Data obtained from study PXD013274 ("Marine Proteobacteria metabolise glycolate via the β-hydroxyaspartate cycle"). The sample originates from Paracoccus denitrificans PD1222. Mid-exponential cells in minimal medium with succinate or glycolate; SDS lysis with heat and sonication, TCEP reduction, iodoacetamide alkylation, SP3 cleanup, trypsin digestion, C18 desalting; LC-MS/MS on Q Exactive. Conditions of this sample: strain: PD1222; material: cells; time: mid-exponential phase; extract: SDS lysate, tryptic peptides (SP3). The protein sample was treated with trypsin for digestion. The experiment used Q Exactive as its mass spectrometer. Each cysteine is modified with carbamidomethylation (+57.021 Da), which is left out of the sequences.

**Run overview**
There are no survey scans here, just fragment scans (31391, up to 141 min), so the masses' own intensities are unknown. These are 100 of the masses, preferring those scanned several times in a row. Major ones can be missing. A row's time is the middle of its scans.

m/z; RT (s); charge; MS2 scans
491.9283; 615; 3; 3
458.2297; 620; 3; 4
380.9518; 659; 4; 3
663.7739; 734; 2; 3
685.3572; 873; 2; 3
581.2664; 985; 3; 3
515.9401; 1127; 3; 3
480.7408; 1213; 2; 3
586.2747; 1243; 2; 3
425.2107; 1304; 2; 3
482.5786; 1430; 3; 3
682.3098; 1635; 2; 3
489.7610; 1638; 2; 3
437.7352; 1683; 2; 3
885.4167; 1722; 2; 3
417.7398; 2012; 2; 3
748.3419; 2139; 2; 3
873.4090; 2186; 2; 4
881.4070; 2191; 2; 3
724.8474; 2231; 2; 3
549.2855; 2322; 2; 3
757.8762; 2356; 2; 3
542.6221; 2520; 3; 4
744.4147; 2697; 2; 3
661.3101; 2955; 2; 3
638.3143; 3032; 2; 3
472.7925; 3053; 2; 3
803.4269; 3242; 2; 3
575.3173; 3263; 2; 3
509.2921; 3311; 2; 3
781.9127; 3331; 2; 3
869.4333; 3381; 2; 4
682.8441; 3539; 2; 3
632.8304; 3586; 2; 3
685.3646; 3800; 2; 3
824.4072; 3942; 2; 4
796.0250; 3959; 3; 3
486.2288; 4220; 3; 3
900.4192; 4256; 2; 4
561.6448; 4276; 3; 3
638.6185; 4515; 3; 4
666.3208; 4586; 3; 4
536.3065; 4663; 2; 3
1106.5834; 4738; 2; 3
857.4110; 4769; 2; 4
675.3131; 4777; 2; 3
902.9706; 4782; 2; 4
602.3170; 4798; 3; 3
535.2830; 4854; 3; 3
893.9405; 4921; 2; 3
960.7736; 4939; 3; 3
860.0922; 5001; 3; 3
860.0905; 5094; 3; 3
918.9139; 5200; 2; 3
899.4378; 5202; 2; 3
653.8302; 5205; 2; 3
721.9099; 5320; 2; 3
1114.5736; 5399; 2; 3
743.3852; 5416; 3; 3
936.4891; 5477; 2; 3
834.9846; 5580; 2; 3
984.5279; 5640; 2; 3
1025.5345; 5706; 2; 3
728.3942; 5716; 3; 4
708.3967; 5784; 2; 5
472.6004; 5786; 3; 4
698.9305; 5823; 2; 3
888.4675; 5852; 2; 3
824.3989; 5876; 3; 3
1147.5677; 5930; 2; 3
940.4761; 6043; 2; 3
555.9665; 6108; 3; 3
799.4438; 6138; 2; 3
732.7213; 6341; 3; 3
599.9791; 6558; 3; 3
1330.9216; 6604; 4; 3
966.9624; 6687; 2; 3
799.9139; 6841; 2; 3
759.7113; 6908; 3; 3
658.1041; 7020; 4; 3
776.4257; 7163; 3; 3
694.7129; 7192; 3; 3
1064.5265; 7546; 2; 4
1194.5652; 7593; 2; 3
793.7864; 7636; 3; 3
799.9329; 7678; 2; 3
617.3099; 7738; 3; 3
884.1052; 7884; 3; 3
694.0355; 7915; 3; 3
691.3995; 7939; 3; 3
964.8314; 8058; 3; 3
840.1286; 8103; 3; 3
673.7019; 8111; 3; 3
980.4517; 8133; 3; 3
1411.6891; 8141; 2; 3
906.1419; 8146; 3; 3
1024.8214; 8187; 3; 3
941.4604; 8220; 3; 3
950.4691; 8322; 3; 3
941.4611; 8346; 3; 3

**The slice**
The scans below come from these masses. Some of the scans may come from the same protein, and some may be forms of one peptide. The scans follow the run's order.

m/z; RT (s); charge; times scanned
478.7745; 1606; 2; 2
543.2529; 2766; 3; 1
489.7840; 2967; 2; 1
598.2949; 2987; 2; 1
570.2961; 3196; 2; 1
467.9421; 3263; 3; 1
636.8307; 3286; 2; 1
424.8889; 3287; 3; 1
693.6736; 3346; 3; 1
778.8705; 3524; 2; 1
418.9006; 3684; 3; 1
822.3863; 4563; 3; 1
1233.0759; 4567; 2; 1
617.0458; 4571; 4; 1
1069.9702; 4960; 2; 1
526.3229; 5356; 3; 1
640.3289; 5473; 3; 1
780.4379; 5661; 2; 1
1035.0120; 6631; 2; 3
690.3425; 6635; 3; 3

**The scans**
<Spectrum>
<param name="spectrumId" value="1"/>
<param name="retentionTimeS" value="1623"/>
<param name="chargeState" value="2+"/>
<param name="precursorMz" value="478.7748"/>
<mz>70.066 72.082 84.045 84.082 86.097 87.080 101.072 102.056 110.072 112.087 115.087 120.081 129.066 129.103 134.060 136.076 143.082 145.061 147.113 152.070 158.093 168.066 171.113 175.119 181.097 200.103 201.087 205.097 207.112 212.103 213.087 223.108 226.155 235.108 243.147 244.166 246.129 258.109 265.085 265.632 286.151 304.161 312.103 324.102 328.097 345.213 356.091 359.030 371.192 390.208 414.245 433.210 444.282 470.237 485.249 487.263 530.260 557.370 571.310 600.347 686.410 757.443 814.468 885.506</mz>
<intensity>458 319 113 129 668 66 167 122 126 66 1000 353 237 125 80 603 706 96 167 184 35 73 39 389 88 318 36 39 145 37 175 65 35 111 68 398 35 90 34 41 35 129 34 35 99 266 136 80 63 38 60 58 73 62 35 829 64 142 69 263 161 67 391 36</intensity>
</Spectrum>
Ion assignments: imm. P 70.066 | imm. V 72.082 | imm. E-H2O 84.045 | imm. K-NH3 84.082 | imm. L/I 86.097 | int. AG-CO 101.072 | imm. E 102.056 | a2 115.087 | int. AG 129.066 | y1-H2O 129.103 | b2 143.082 | y1 147.113 | b3 200.103 | int. AE 201.087 | y2-H2O 226.155 | y2 244.166 | int. GAE 258.109 | y3 345.213 | int. GAEL 371.192 | y4 444.282 | y5 557.370 | y6 686.410 | y7 757.443 | y8 814.468 | y9 885.506
Peptide call: AAGAELVTPK
Certainty: 99%
Protein: Transcription antitermination protein NusB (nusB, A1B2A9)

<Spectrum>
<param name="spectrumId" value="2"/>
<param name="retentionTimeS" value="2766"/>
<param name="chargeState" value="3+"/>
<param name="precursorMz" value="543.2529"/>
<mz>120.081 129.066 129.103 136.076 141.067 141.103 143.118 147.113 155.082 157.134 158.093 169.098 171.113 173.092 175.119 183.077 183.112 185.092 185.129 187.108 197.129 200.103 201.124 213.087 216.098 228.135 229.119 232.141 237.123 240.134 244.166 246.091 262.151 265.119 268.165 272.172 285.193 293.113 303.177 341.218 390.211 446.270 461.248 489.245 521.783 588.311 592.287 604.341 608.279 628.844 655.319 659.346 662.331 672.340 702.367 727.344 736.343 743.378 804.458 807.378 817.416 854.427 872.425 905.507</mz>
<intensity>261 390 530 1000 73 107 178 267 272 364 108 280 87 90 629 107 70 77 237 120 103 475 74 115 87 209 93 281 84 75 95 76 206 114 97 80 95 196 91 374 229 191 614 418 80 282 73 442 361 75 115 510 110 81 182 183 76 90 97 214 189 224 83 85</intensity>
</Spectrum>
Ion assignments: b2 129.066 | imm. Y 136.076 | y1-NH3 158.093 | y1 175.119 | b3 200.103 | y2 262.151 | y3 390.211 | y4 461.248 | y5 608.279 | y6-CH4SO 672.340 | y6 736.343 | y7-CH4SO 743.378 | y7 807.378 | y8-CH4SO 872.425
Peptide call: AGAIDTYEAQM[Oxidation]AQSR
Certainty: 90%
Protein: 3-isopropylmalate dehydratase small subunit (leuD, A1B515)

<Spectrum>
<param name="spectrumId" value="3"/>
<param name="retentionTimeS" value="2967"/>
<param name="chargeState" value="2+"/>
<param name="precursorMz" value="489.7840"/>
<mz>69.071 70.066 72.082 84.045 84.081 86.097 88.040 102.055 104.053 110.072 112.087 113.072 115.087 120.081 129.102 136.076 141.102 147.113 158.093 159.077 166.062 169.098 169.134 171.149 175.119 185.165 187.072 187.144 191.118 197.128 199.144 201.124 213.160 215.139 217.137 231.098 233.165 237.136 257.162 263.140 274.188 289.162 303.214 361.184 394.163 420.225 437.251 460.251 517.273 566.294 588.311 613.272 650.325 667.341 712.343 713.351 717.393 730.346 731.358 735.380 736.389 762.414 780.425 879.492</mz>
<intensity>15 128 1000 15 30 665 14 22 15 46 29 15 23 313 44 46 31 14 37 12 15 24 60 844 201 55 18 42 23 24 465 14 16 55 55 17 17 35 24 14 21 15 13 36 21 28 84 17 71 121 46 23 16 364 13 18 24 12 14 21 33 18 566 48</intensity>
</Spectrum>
Ion assignments: imm. V 72.082 | imm. E-H2O 84.045 | imm. L/I 86.097 | imm. E 102.055 | imm. R-NH3 112.087 | imm. Y 136.076 | y1-NH3 158.093 | a2 171.149 | y1 175.119 | int. VI-CO 185.165 | int. IT-CO 187.144 | int. IT-H2O 197.128 | b2 199.144 | int. VI 213.160 | int. IT 215.139 | int. TE 231.098 | y2-NH3 257.162 | int. YV 263.140 | y2 274.188 | int. TEY 394.163 | y3-NH3 420.225 | y3 437.251 | y4 566.294 | y5 667.341 | y6-H2O 762.414 | y6 780.425 | y7 879.492
Peptide call: VVITEYVR
Certainty: 99%
Protein: Transcription antitermination protein NusB (nusB, A1B2A9)

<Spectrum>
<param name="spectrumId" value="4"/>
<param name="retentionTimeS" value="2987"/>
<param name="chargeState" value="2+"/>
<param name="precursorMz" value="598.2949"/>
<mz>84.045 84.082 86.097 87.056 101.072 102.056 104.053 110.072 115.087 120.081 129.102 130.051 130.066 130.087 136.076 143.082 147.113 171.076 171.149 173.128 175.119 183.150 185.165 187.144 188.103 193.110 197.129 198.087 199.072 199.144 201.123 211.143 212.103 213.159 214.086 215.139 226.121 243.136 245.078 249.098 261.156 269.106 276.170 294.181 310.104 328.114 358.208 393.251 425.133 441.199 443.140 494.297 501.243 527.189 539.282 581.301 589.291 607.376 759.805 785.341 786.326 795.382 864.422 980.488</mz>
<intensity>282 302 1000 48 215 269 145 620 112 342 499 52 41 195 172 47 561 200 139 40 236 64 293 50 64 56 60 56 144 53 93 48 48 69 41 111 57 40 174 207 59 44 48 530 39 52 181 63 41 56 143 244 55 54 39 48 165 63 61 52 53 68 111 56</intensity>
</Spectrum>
Ion assignments: imm. E-H2O 84.045 | imm. K-NH3 84.082 | imm. L/I 86.097 | a1 101.072 | imm. E 102.056 | imm. F 120.081 | y1-H2O 129.102 | y1-NH3 130.087 | y1 147.113 | int. TV-CO 173.128 | int. IT-CO 187.144 | a2 188.103 | int. IT-H2O 197.129 | b2-H2O 198.087 | b2-NH3 199.072 | int. TV 201.123 | int. IT 215.139 | int. EI 243.136 | int. ED 245.078 | y2-H2O 276.170 | y2 294.181 | b3-NH3 328.114 | y3 393.251 | b4-NH3 443.140 | y4 494.297 | precursor-H2O^2+ 589.291 | y5 607.376 | b7-H2O 785.341 | b7-NH3 786.326 | y8 980.488
Peptide call: QSEDEITVFK
Certainty: 99%
Protein: Delta(1)-pyrroline-2-carboxylate reductase (Pden_1185, A1B196)

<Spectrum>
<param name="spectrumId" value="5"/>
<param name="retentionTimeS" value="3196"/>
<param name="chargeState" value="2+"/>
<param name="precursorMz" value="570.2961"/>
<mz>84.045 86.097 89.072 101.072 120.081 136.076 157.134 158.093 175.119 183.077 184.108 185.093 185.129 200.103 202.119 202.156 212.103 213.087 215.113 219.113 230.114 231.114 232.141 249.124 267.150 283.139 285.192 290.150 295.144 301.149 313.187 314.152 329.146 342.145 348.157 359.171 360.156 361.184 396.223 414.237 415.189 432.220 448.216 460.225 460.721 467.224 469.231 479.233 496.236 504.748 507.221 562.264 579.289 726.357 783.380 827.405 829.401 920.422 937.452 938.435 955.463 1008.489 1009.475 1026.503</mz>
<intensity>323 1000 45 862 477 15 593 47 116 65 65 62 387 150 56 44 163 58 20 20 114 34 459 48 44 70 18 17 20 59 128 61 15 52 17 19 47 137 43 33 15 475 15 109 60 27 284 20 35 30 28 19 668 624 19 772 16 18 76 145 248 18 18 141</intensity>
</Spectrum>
Ion assignments: imm. E-H2O 84.045 | imm. L/I 86.097 | imm. Q 101.072 | imm. F 120.081 | a2 157.134 | y1-NH3 158.093 | y1 175.119 | b2 185.129 | int. AQ 200.103 | int. QT-CO 202.119 | int. QT-H2O 212.103 | y2-NH3 215.113 | int. FA 219.113 | int. QT 230.114 | int. TF-H2O 231.114 | y2 232.141 | int. TF 249.124 | int. FF-CO 267.150 | int. AQT-H2O 283.139 | a3 285.192 | y5^2+ 290.150 | int. FF 295.144 | int. AQT 301.149 | b3 313.187 | int. FAE 348.157 | y3 361.184 | b4-H2O 396.223 | b4 414.237 | y4 432.220 | int. AQTF 448.216 | y8-H2O^2+ 469.231 | y9-H2O^2+ 504.748 | y5-NH3 562.264 | y5 579.289 | y6 726.357 | y7 827.405 | y8-H2O 937.452 | y8-NH3 938.435 | y8 955.463 | y9-H2O 1008.489 | y9-NH3 1009.475 | y9 1026.503
Peptide call: LAQTFFAEGR
Certainty: 99%
Protein: Transcription antitermination protein NusB (nusB, A1B2A9)

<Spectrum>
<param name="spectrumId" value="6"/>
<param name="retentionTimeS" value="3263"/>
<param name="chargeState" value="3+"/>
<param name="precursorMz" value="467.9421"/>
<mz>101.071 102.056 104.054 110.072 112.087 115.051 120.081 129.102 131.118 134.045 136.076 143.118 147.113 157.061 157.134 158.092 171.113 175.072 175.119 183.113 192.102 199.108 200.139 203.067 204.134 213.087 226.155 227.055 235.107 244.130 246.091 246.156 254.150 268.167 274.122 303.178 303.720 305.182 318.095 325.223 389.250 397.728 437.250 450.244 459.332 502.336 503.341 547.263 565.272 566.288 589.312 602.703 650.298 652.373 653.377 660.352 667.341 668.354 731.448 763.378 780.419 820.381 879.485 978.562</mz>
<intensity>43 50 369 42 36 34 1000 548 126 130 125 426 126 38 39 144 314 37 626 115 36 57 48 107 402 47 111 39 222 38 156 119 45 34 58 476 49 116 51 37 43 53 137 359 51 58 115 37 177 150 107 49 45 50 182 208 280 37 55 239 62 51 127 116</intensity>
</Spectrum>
Compared with scan 3, the neutral mass is about 423.25 Da heavier. Shared peaks include that scan's y1, y3, y4, y5, y6 and y7.
Ion assignments: imm. E 102.056 | imm. R-NH3 112.087 | imm. Y 136.076 | y1-NH3 158.092 | a2 171.113 | y1 175.119 | b2 199.108 | a3 268.167 | int. PKV 325.223 | y3 437.250 | y4 566.288 | y5 667.341 | y6 780.419 | y7 879.485 | y8 978.562
Peptide call: TPPKVVITEYVR
Certainty: 99%
Protein: Transcription antitermination protein NusB (nusB, A1B2A9)

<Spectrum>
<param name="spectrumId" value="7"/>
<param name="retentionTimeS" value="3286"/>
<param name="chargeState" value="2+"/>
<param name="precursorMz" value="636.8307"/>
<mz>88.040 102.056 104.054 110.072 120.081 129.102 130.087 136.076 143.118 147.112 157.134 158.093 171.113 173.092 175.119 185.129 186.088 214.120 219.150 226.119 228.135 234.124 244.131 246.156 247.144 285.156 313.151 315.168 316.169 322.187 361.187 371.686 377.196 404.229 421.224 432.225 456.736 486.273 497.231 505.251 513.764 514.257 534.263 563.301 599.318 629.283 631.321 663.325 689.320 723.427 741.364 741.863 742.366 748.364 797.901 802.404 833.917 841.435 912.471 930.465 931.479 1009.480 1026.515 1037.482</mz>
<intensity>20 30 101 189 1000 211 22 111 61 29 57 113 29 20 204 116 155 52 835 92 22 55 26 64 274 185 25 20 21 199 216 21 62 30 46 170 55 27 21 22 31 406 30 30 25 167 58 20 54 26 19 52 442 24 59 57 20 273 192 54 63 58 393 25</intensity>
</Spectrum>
Ion assignments: imm. D 88.040 | imm. M 104.054 | imm. H 110.072 | imm. F 120.081 | int. AV-CO 143.118 | y1-NH3 158.093 | int. AV 171.113 | y1 175.119 | int. NA 186.088 | int. VN 214.120 | a2 219.150 | y2 246.156 | b2 247.144 | int. VNA 285.156 | b3 361.187 | y6^2+ 371.686 | y3 377.196 | a4 404.229 | y7^2+ 421.224 | b4 432.225 | y8^2+ 456.736 | y4-NH3 497.231 | b9-H2O^2+ 505.251 | y9^2+ 513.764 | y4 514.257 | y10^2+ 563.301 | y5 629.283 | y6 742.366 | y7 841.435 | y8 912.471 | y9 1026.515
Peptide call: FVNAVLDHMAR
Certainty: 99%
Protein: Transcription antitermination protein NusB (nusB, A1B2A9)

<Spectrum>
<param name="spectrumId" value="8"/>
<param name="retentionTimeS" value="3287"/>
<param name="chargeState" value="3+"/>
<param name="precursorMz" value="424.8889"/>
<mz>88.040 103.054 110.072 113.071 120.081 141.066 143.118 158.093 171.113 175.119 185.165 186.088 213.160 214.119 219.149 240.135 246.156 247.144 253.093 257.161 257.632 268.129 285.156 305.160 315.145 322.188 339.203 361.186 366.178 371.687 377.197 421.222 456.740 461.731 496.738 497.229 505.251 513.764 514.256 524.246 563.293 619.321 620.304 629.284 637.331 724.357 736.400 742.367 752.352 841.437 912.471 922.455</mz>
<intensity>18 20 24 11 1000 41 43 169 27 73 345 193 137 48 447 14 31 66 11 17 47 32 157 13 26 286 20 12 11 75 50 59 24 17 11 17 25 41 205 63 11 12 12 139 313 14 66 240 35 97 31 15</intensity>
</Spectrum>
The same neutral mass as scan 7, in a different charge state and at about the same time. Shared peaks include scan 7's y6, y6^2+, y7, y7^2+, y8, y8^2+, y9^2+ and y10^2+.
Ion assignments: imm. D 88.040 | imm. H 110.072 | imm. F 120.081 | int. AV-CO 143.118 | y1-NH3 158.093 | int. AV 171.113 | y1 175.119 | int. VL-CO 185.165 | int. NA 186.088 | int. VL 213.160 | int. VN 214.119 | a2 219.149 | y2 246.156 | b2 247.144 | int. DH 253.093 | y4^2+ 257.632 | int. VNA 285.156 | y5^2+ 315.145 | b3 361.186 | int. LDH 366.178 | y6^2+ 371.687 | y3 377.197 | y7^2+ 421.222 | y8^2+ 456.740 | y4-NH3 497.229 | b9-H2O^2+ 505.251 | y9^2+ 513.764 | y4 514.256 | y10^2+ 563.293 | y5 629.284 | y6-H2O 724.357 | y6 742.367 | y7 841.437 | y8 912.471
Peptide call: FVNAVLDHMAR
Certainty: 99%
Protein: Transcription antitermination protein NusB (nusB, A1B2A9)

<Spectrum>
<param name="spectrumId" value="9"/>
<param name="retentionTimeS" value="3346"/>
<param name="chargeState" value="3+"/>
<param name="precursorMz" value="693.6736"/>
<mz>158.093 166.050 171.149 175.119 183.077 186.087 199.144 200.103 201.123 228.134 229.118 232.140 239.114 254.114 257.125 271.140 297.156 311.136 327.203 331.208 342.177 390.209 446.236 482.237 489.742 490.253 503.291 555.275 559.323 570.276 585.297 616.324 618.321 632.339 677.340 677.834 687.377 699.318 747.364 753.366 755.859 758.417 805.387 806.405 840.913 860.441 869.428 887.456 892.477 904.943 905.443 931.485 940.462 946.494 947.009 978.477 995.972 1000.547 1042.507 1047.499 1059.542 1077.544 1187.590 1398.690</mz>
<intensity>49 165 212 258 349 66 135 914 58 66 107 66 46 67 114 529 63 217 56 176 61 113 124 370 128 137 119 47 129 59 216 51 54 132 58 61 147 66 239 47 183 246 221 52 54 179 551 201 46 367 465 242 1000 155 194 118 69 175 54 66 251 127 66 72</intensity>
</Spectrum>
Ion assignments: y1-NH3 158.093 | y1 175.119 | b2-NH3 183.077 | b2 200.103 | int. GAV 228.134 | b3-NH3 254.114 | b3 271.140 | b4 342.177 | y4 482.237 | y10^2+ 570.276 | y12^2+ 699.318 | y6 753.366 | y13^2+ 755.859 | y14^2+ 805.387 | y15^2+ 840.913 | y16^2+ 869.428 | y17^2+ 904.943 | y17^2+ 13C 905.443 | y19-NH3^2+ 995.972
Peptide call: AQAAGAVIEEGLTDRDYGSR
Certainty: 99%
Protein: Glyoxalase/bleomycin resistance protein/dioxygenase (Pden_4520, A1BAP0)

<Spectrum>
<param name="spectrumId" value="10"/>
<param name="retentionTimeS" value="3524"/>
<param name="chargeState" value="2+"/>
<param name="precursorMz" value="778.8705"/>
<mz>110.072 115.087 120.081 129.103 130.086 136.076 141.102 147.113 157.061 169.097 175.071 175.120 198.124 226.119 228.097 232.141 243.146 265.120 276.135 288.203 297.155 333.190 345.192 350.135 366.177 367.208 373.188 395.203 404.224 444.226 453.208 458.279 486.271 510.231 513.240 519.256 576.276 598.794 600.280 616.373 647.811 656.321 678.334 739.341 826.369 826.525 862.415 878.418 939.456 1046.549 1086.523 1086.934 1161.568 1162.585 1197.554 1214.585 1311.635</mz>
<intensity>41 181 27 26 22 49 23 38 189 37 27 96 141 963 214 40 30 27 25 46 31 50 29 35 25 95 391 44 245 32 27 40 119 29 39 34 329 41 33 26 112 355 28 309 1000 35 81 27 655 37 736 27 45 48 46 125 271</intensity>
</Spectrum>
Ion assignments: imm. F 120.081 | imm. Y 136.076 | int. AP-CO 141.102 | b2-H2O 157.061 | int. AP 169.097 | b2 175.071 | y1 175.120 | int. PQ-CO 198.124 | int. PQ 226.119 | b3-H2O 228.097 | y2 232.141 | int. QF 276.135 | int. APQ 297.155 | y3 333.190 | int. PQF 373.188 | y4 404.224 | int. APQF 444.226 | b5-H2O 453.208 | int. PQFL 486.271 | y5 519.256 | y6 576.276 | y11-H2O^2+ 598.794 | b6-H2O 600.280 | y12-NH3^2+ 647.811 | y12^2+ 656.321 | y7 739.341 | y8 826.369 | y9 939.456 | y10 1086.523 | y11-NH3 1197.554 | y11 1214.585 | y12 1311.635
Peptide call: SSAPQFLSYGDATGR
Certainty: 99%
Protein: Delta(1)-pyrroline-2-carboxylate reductase (Pden_1185, A1B196)

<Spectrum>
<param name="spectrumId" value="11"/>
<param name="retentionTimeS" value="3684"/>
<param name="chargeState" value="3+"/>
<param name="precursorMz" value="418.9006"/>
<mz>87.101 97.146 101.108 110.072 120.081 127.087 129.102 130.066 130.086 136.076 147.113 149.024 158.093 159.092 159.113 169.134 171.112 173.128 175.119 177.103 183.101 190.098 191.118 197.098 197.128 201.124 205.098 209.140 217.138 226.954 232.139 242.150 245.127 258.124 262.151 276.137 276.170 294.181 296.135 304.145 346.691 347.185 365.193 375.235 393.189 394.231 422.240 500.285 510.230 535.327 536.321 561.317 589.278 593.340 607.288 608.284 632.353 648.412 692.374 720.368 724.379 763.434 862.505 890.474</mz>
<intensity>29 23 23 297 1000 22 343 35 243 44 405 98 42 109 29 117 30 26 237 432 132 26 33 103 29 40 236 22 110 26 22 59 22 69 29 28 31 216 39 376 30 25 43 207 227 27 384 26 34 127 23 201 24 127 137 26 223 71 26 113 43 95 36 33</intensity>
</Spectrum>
Ion assignments: imm. K 101.108 | imm. H 110.072 | imm. F 120.081 | a2 127.087 | y1-H2O 129.102 | y1-NH3 130.086 | y1 147.113 | int. IG 171.112 | b4^2+ 197.098 | int. IGA 242.150 | y2-H2O 276.170 | y2 294.181 | int. GTH 296.135 | b6^2+ 304.145 | a4 365.193 | b4 393.189 | y4 422.240 | y9^2+ 500.285 | y5 535.327 | b6-H2O 589.278 | b6 607.288 | y6 648.412 | a7 692.374 | b7 720.368 | y7 763.434 | y8 862.505 | b9 890.474
Peptide call: PGTHVDLIGAFK
Certainty: 99%
Protein: Delta(1)-pyrroline-2-carboxylate reductase (Pden_1185, A1B196)

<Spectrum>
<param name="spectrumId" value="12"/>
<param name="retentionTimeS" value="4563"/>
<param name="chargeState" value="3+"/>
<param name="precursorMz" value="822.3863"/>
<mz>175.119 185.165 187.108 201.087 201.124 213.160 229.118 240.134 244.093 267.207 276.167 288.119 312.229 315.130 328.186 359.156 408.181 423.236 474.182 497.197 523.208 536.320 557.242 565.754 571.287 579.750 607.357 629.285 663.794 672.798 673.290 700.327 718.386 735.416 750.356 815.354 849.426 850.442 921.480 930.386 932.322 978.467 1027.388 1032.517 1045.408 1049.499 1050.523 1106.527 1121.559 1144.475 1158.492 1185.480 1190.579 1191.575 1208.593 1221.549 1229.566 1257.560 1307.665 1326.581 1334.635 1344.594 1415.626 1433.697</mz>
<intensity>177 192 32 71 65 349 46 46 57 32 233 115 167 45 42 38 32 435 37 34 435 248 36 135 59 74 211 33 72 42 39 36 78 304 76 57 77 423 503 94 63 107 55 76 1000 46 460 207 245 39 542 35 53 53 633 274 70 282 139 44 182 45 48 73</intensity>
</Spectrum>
Ion assignments: y1 175.119 | int. IV-CO 185.165 | int. VS 187.108 | int. AE 201.087 | int. DI-CO 201.124 | int. IV 213.160 | int. DI 229.118 | int. DQ 244.093 | y2 276.167 | int. SAE 288.119 | int. ADQ 315.130 | int. DIV 328.186 | int. SAEA 359.156 | b7^2+ 408.181 | y3 423.236 | b9^2+ 523.208 | y4 536.320 | b5 571.287 | b10^2+ 579.750 | y5 607.357 | b11^2+ 629.285 | b12-H2O^2+ 663.794 | b12^2+ 672.798 | b6 700.327 | y6-NH3 718.386 | y6 735.416 | b7 815.354 | y7 850.442 | y8 921.480 | b8 930.386 | y9-H2O 1032.517 | b9 1045.408 | y9 1050.523 | y10 1121.559 | b10 1158.492 | y11-H2O 1190.579 | y11-NH3 1191.575 | y11 1208.593 | a11 1229.566 | b11 1257.560 | y12 1307.665 | b12-H2O 1326.581 | b12 1344.594 | b13 1415.626
Peptide call: IGREDEDDDIVSAEADQALFTR
Certainty: 99%
Protein: Transcription antitermination protein NusB (nusB, A1B2A9)

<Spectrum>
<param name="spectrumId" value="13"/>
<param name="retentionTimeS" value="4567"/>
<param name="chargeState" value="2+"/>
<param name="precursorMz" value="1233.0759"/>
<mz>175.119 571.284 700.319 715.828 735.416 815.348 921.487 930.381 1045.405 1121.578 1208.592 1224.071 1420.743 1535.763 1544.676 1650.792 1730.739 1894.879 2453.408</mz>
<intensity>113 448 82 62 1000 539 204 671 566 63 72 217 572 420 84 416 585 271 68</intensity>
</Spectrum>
The same neutral mass as scan 12, at another charge and at about the same time. Recurring here: that scan's b7, b8, b9, y1, y6, y8, y10 and y11.
Ion assignments: y1 175.119 | b5 571.284 | b6 700.319 | y6 735.416 | b7 815.348 | y8 921.487 | b8 930.381 | b9 1045.405 | y10 1121.578 | y11 1208.592 | precursor-H2O^2+ 1224.071 | y13 1420.743 | y14 1535.763 | b14 1544.676 | y15 1650.792 | b16 1730.739 | y17 1894.879
Peptide call: IGREDEDDDIVSAEADQALFTR
Certainty: 90%
Protein: Transcription antitermination protein NusB (nusB, A1B2A9)

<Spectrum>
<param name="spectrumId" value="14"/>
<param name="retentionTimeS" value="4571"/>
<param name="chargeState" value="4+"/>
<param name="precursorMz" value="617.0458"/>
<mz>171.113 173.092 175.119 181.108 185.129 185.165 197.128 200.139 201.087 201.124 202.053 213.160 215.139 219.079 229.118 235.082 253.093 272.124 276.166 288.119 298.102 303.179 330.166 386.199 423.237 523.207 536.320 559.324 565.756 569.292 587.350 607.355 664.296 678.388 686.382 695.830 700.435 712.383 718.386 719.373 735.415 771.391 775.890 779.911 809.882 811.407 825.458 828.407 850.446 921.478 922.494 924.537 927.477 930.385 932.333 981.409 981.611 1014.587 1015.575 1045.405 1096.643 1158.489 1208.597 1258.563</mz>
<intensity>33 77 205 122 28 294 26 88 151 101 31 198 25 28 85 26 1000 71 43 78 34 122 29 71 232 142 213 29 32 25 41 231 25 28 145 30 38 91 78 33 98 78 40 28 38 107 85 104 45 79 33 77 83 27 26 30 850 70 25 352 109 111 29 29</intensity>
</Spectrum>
Same neutral mass as scan 13, at another charge and at about the same time. Recurring here: that scan's b8, b9, y1, y6, y8 and y11.
Ion assignments: b2 171.113 | y1 175.119 | int. AEA 272.124 | y2 276.166 | int. SAE 288.119 | y3 423.237 | b9^2+ 523.207 | y4 536.320 | y5 607.355 | b12-NH3^2+ 664.296 | y6-NH3 718.386 | y6 735.415 | y7 850.446 | y8 921.478 | b8 930.385 | b9 1045.405 | b10 1158.489 | y11 1208.597
Peptide call: IGREDEDDDIVSAEADQALFTR
Certainty: 90%
Protein: Transcription antitermination protein NusB (nusB, A1B2A9)
Probably mixed in: HDPALLAVLER [z=2] - b2 253.093 | y5 587.350 | y6 700.435 | y9 981.611 | y10 1096.643

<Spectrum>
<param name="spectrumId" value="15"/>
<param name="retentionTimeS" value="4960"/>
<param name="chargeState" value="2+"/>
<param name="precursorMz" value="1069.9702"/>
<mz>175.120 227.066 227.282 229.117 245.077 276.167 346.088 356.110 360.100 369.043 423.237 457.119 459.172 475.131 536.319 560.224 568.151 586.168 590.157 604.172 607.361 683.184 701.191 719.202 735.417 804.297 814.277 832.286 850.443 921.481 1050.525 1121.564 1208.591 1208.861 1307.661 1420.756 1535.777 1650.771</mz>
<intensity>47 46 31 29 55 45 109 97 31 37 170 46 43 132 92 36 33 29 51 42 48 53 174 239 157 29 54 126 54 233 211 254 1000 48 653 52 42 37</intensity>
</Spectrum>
Against scan 12, this peptide measures about 326.21 Da lighter. Shared peaks include scan 12's y5, y6, y7, y8, y9, y10, y11 and y12. Shifted by that mass: scan 12's b5 to 245.077 (b2 here), b8 to 604.172 (b5 here), b9 to 719.202 (b6 here), b10 to 832.286 (b7 here).
Ion assignments: y1 175.120 | b2-H2O 227.066 | int. DI 229.117 | b2 245.077 | y2 276.167 | int. DDD 346.088 | b3-H2O 356.110 | y3 423.237 | int. DDDI 459.172 | int. DEDD 475.131 | y4 536.319 | b5-H2O 586.168 | b5 604.172 | y5 607.361 | b6-H2O 701.191 | b6 719.202 | y6 735.417 | a7 804.297 | b7-H2O 814.277 | b7 832.286 | y7 850.443 | y8 921.481 | y9 1050.525 | y10 1121.564 | y11 1208.591 | y12 1307.661 | y13 1420.756 | y14 1535.777
Peptide call: EDEDDDIVSAEADQALFTR
Certainty: 99%
Protein: Transcription antitermination protein NusB (nusB, A1B2A9)

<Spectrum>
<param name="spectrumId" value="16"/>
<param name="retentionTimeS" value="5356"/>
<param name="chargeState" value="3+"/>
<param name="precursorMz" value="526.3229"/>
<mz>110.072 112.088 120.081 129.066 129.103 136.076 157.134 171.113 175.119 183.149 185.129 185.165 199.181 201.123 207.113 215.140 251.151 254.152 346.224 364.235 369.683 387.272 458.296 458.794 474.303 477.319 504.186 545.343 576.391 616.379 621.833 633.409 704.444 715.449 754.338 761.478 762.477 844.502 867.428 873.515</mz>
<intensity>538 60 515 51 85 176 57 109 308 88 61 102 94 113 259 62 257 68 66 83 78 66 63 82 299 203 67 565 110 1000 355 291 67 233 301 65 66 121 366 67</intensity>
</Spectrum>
Ion assignments: imm. H 110.072 | imm. R-NH3 112.088 | int. GA 129.066 | int. VA 171.113 | y1 175.119 | int. TV 201.123 | b2 251.151 | b3-H2O 346.224 | b3 364.235 | y3 387.272 | y4 474.303 | b4 477.319 | y5 545.343 | b5 576.391 | y6 616.379 | b6 633.409 | b7 704.444 | y7 715.449 | b9-H2O 844.502 | y9 873.515
Peptide call: HLLIVGAGTVAASLVR
Certainty: 99%
Protein: Delta(1)-pyrroline-2-carboxylate reductase (Pden_1185, A1B196)

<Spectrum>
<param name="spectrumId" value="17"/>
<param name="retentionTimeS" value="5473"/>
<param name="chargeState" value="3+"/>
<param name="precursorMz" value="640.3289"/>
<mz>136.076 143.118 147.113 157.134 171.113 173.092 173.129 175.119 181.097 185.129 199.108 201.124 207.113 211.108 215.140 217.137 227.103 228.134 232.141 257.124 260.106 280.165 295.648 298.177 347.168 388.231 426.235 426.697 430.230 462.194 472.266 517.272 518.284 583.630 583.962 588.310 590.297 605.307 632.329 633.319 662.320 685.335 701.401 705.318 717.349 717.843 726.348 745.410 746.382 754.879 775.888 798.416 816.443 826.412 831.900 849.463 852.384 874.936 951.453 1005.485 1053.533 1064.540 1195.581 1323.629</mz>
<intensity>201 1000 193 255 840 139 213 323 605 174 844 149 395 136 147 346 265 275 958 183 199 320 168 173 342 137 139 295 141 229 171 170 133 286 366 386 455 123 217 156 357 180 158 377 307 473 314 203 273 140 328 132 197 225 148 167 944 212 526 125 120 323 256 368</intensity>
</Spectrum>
Ion assignments: a2 143.118 | b2 171.113 | int. TV-CO 173.129 | y1 175.119 | int. PT-H2O 181.097 | int. PT 199.108 | int. TV 201.124 | int. VQ 228.134 | y2 232.141 | int. QGA 257.124 | int. GAM 260.106 | int. PTV-H2O 280.165 | y5^2+ 295.648 | int. PTV 298.177 | y3 347.168 | int. PTVQ 426.235 | y7^2+ 426.697 | y4 462.194 | y16^3+ 583.630 | y16^3+ 13C 583.962 | y5 590.297 | y12^2+ 662.320 | y6 705.318 | y13-H2O^2+ 717.349 | y13-NH3^2+ 717.843 | y13^2+ 726.348 | y14^2+ 775.888 | y15^2+ 826.412 | y7 852.384 | y16^2+ 874.936 | y8 951.453 | y9 1064.540 | y10 1195.581 | y12 1323.629
Peptide call: GLPTVQGAMLVFDKDDGR
Certainty: 99%
Protein: Delta(1)-pyrroline-2-carboxylate reductase (Pden_1185, A1B196)

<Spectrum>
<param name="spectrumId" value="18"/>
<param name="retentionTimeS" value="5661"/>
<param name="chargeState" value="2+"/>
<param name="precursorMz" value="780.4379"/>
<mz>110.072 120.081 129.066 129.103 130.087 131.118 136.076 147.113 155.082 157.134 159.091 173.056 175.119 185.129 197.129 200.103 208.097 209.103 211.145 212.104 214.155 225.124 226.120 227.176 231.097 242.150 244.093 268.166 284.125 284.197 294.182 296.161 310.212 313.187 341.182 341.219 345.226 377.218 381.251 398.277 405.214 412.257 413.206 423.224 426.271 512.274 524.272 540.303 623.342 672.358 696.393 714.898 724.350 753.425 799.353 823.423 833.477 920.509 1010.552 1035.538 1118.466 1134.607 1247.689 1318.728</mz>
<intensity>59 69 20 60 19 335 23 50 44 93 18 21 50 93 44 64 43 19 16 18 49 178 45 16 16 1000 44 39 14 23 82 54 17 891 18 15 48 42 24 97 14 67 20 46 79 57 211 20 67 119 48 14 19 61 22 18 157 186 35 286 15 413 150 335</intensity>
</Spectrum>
Ion assignments: imm. F 120.081 | y1-H2O 129.103 | y1-NH3 130.087 | y1 147.113 | int. AI-CO 157.134 | int. AI 185.129 | int. QA 200.103 | int. PL 211.145 | a2 214.155 | b2-NH3 225.124 | int. TE 231.097 | b2 242.150 | int. AIV 284.197 | y2 294.182 | b3-NH3 296.161 | int. PLV 310.212 | b3 313.187 | a4 398.277 | y3-H2O 405.214 | int. QAIV 412.257 | int. DSPL 413.206 | y3 423.224 | b4 426.271 | y4 524.272 | int. PLVTE 540.303 | y5 623.342 | y13-H2O^2+ 714.898 | y7 833.477 | y8 920.509 | y9 1035.538 | y10 1134.607 | y11 1247.689 | y12 1318.728
Peptide call: LQAIVDSPLVTEFK
Certainty: 99%
Protein: Delta(1)-pyrroline-2-carboxylate reductase (Pden_1185, A1B196)

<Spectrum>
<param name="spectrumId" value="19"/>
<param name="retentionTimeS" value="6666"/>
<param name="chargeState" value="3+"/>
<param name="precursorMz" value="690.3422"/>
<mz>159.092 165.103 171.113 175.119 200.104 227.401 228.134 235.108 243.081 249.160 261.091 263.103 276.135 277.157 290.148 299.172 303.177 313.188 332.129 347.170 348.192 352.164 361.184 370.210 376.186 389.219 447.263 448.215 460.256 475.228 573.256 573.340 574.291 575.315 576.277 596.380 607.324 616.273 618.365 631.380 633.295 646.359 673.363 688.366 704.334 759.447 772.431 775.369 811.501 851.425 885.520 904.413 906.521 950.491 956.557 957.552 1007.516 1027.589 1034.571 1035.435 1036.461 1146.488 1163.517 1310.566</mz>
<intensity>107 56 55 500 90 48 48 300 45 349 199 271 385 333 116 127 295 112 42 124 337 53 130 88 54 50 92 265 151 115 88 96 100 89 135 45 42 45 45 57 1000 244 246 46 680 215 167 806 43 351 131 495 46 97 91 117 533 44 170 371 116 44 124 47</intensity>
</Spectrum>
Ion assignments: int. AV 171.113 | y1 175.119 | int. QA 200.104 | int. VQ 228.134 | int. YA 235.108 | int. ME-H2O 243.081 | a2 249.160 | int. ME 261.091 | int. FQ 276.135 | b2 277.157 | y2 290.148 | int. AVQ 299.172 | int. QAL 313.188 | int. MEA 332.129 | b3 348.192 | y3 361.184 | int. AVQA 370.210 | int. LFQ 389.219 | b4 447.263 | y4 448.215 | int. QALF 460.256 | y11-H2O^2+ 573.256 | b5 575.315 | y5 576.277 | y6-NH3 616.273 | a6 618.365 | y6 633.295 | b6 646.359 | y7 704.334 | b7 759.447 | y8 775.369 | y9 904.413 | b8 906.521 | b9 1034.571 | y10 1035.435 | y11-NH3 1146.488 | y11 1163.517 | y12 1310.566
Peptide call: LYAVQALFQMEAAGQSADR
Certainty: 99%
Protein: Transcription antitermination protein NusB (nusB, A1B2A9)

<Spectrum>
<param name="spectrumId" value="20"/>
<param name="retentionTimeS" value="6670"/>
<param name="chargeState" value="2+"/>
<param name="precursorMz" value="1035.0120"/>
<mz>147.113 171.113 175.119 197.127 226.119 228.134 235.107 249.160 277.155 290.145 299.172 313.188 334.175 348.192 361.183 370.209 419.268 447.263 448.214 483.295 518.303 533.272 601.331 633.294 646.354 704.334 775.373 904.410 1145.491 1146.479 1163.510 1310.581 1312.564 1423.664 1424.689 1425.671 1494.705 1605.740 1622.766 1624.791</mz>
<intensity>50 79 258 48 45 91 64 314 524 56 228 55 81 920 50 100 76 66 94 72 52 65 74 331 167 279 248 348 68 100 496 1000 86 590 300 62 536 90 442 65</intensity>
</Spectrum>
The same neutral mass as scan 19, at another charge and at about the same time. Shared peaks include scan 19's y3, y4, y6, y7, y8, y9, y11 and y12.
Ion assignments: int. AV 171.113 | y1 175.119 | int. VQ 228.134 | int. YA 235.107 | a2 249.160 | b2 277.155 | y2 290.145 | int. AVQ 299.172 | int. QAL 313.188 | int. YAV 334.175 | b3 348.192 | y3 361.183 | int. AVQA 370.209 | a4 419.268 | b4 447.263 | y4 448.214 | y6 633.294 | b6 646.354 | y7 704.334 | y8 775.373 | y9 904.410 | y11-H2O 1145.491 | y11-NH3 1146.479 | y11 1163.510 | y12 1310.581 | y13 1423.664 | y14 1494.705 | y15-NH3 1605.740 | y15 1622.766
Peptide call: LYAVQALFQMEAAGQSADR
Certainty: 99%
Protein: Transcription antitermination protein NusB (nusB, A1B2A9)

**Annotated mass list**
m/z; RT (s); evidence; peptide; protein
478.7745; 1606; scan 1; AAGAELVTPK; nusB
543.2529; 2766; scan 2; AGAIDTYEAQM[Oxidation]AQSR; leuD
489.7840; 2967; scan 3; VVITEYVR; nusB
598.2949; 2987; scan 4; QSEDEITVFK; Pden_1185
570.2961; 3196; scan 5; LAQTFFAEGR; nusB
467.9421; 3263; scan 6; TPPKVVITEYVR; nusB
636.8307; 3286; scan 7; FVNAVLDHMAR; nusB
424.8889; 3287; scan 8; FVNAVLDHMAR; nusB
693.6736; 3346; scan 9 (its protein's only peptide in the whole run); AQAAGAVIEEGLTDRDYGSR; Glyoxalase/bleomycin resistance protein/dioxygenase (A1BAP0) (rests on one peptide)
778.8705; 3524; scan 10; SSAPQFLSYGDATGR; Pden_1185
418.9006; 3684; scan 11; PGTHVDLIGAFK; Pden_1185
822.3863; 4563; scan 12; IGREDEDDDIVSAEADQALFTR; nusB
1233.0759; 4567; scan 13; IGREDEDDDIVSAEADQALFTR; nusB
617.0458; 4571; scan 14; IGREDEDDDIVSAEADQALFTR; nusB
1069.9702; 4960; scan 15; EDEDDDIVSAEADQALFTR; nusB
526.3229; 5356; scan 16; HLLIVGAGTVAASLVR; Pden_1185
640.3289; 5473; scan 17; GLPTVQGAMLVFDKDDGR; Pden_1185
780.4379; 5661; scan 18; LQAIVDSPLVTEFK; Pden_1185
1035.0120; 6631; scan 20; LYAVQALFQMEAAGQSADR; nusB
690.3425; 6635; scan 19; LYAVQALFQMEAAGQSADR; nusB

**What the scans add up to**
- Scans 1, 3, 5, 6, 7, 8, 12, 13, 14, 15, 19 and 20: 8 peptides of Transcription antitermination protein NusB (nusB, A1B2A9). These scans cover residues 26-44, 54-75, 114-145 and 149-159 of its 166 residues.
- Scans 4, 10, 11, 16, 17 and 18: 6 peptides of Delta(1)-pyrroline-2-carboxylate reductase (Pden_1185, A1B196). These scans cover residues 5-19, 79-110, 129-144, 214-225 and 286-295 of its 316 residues.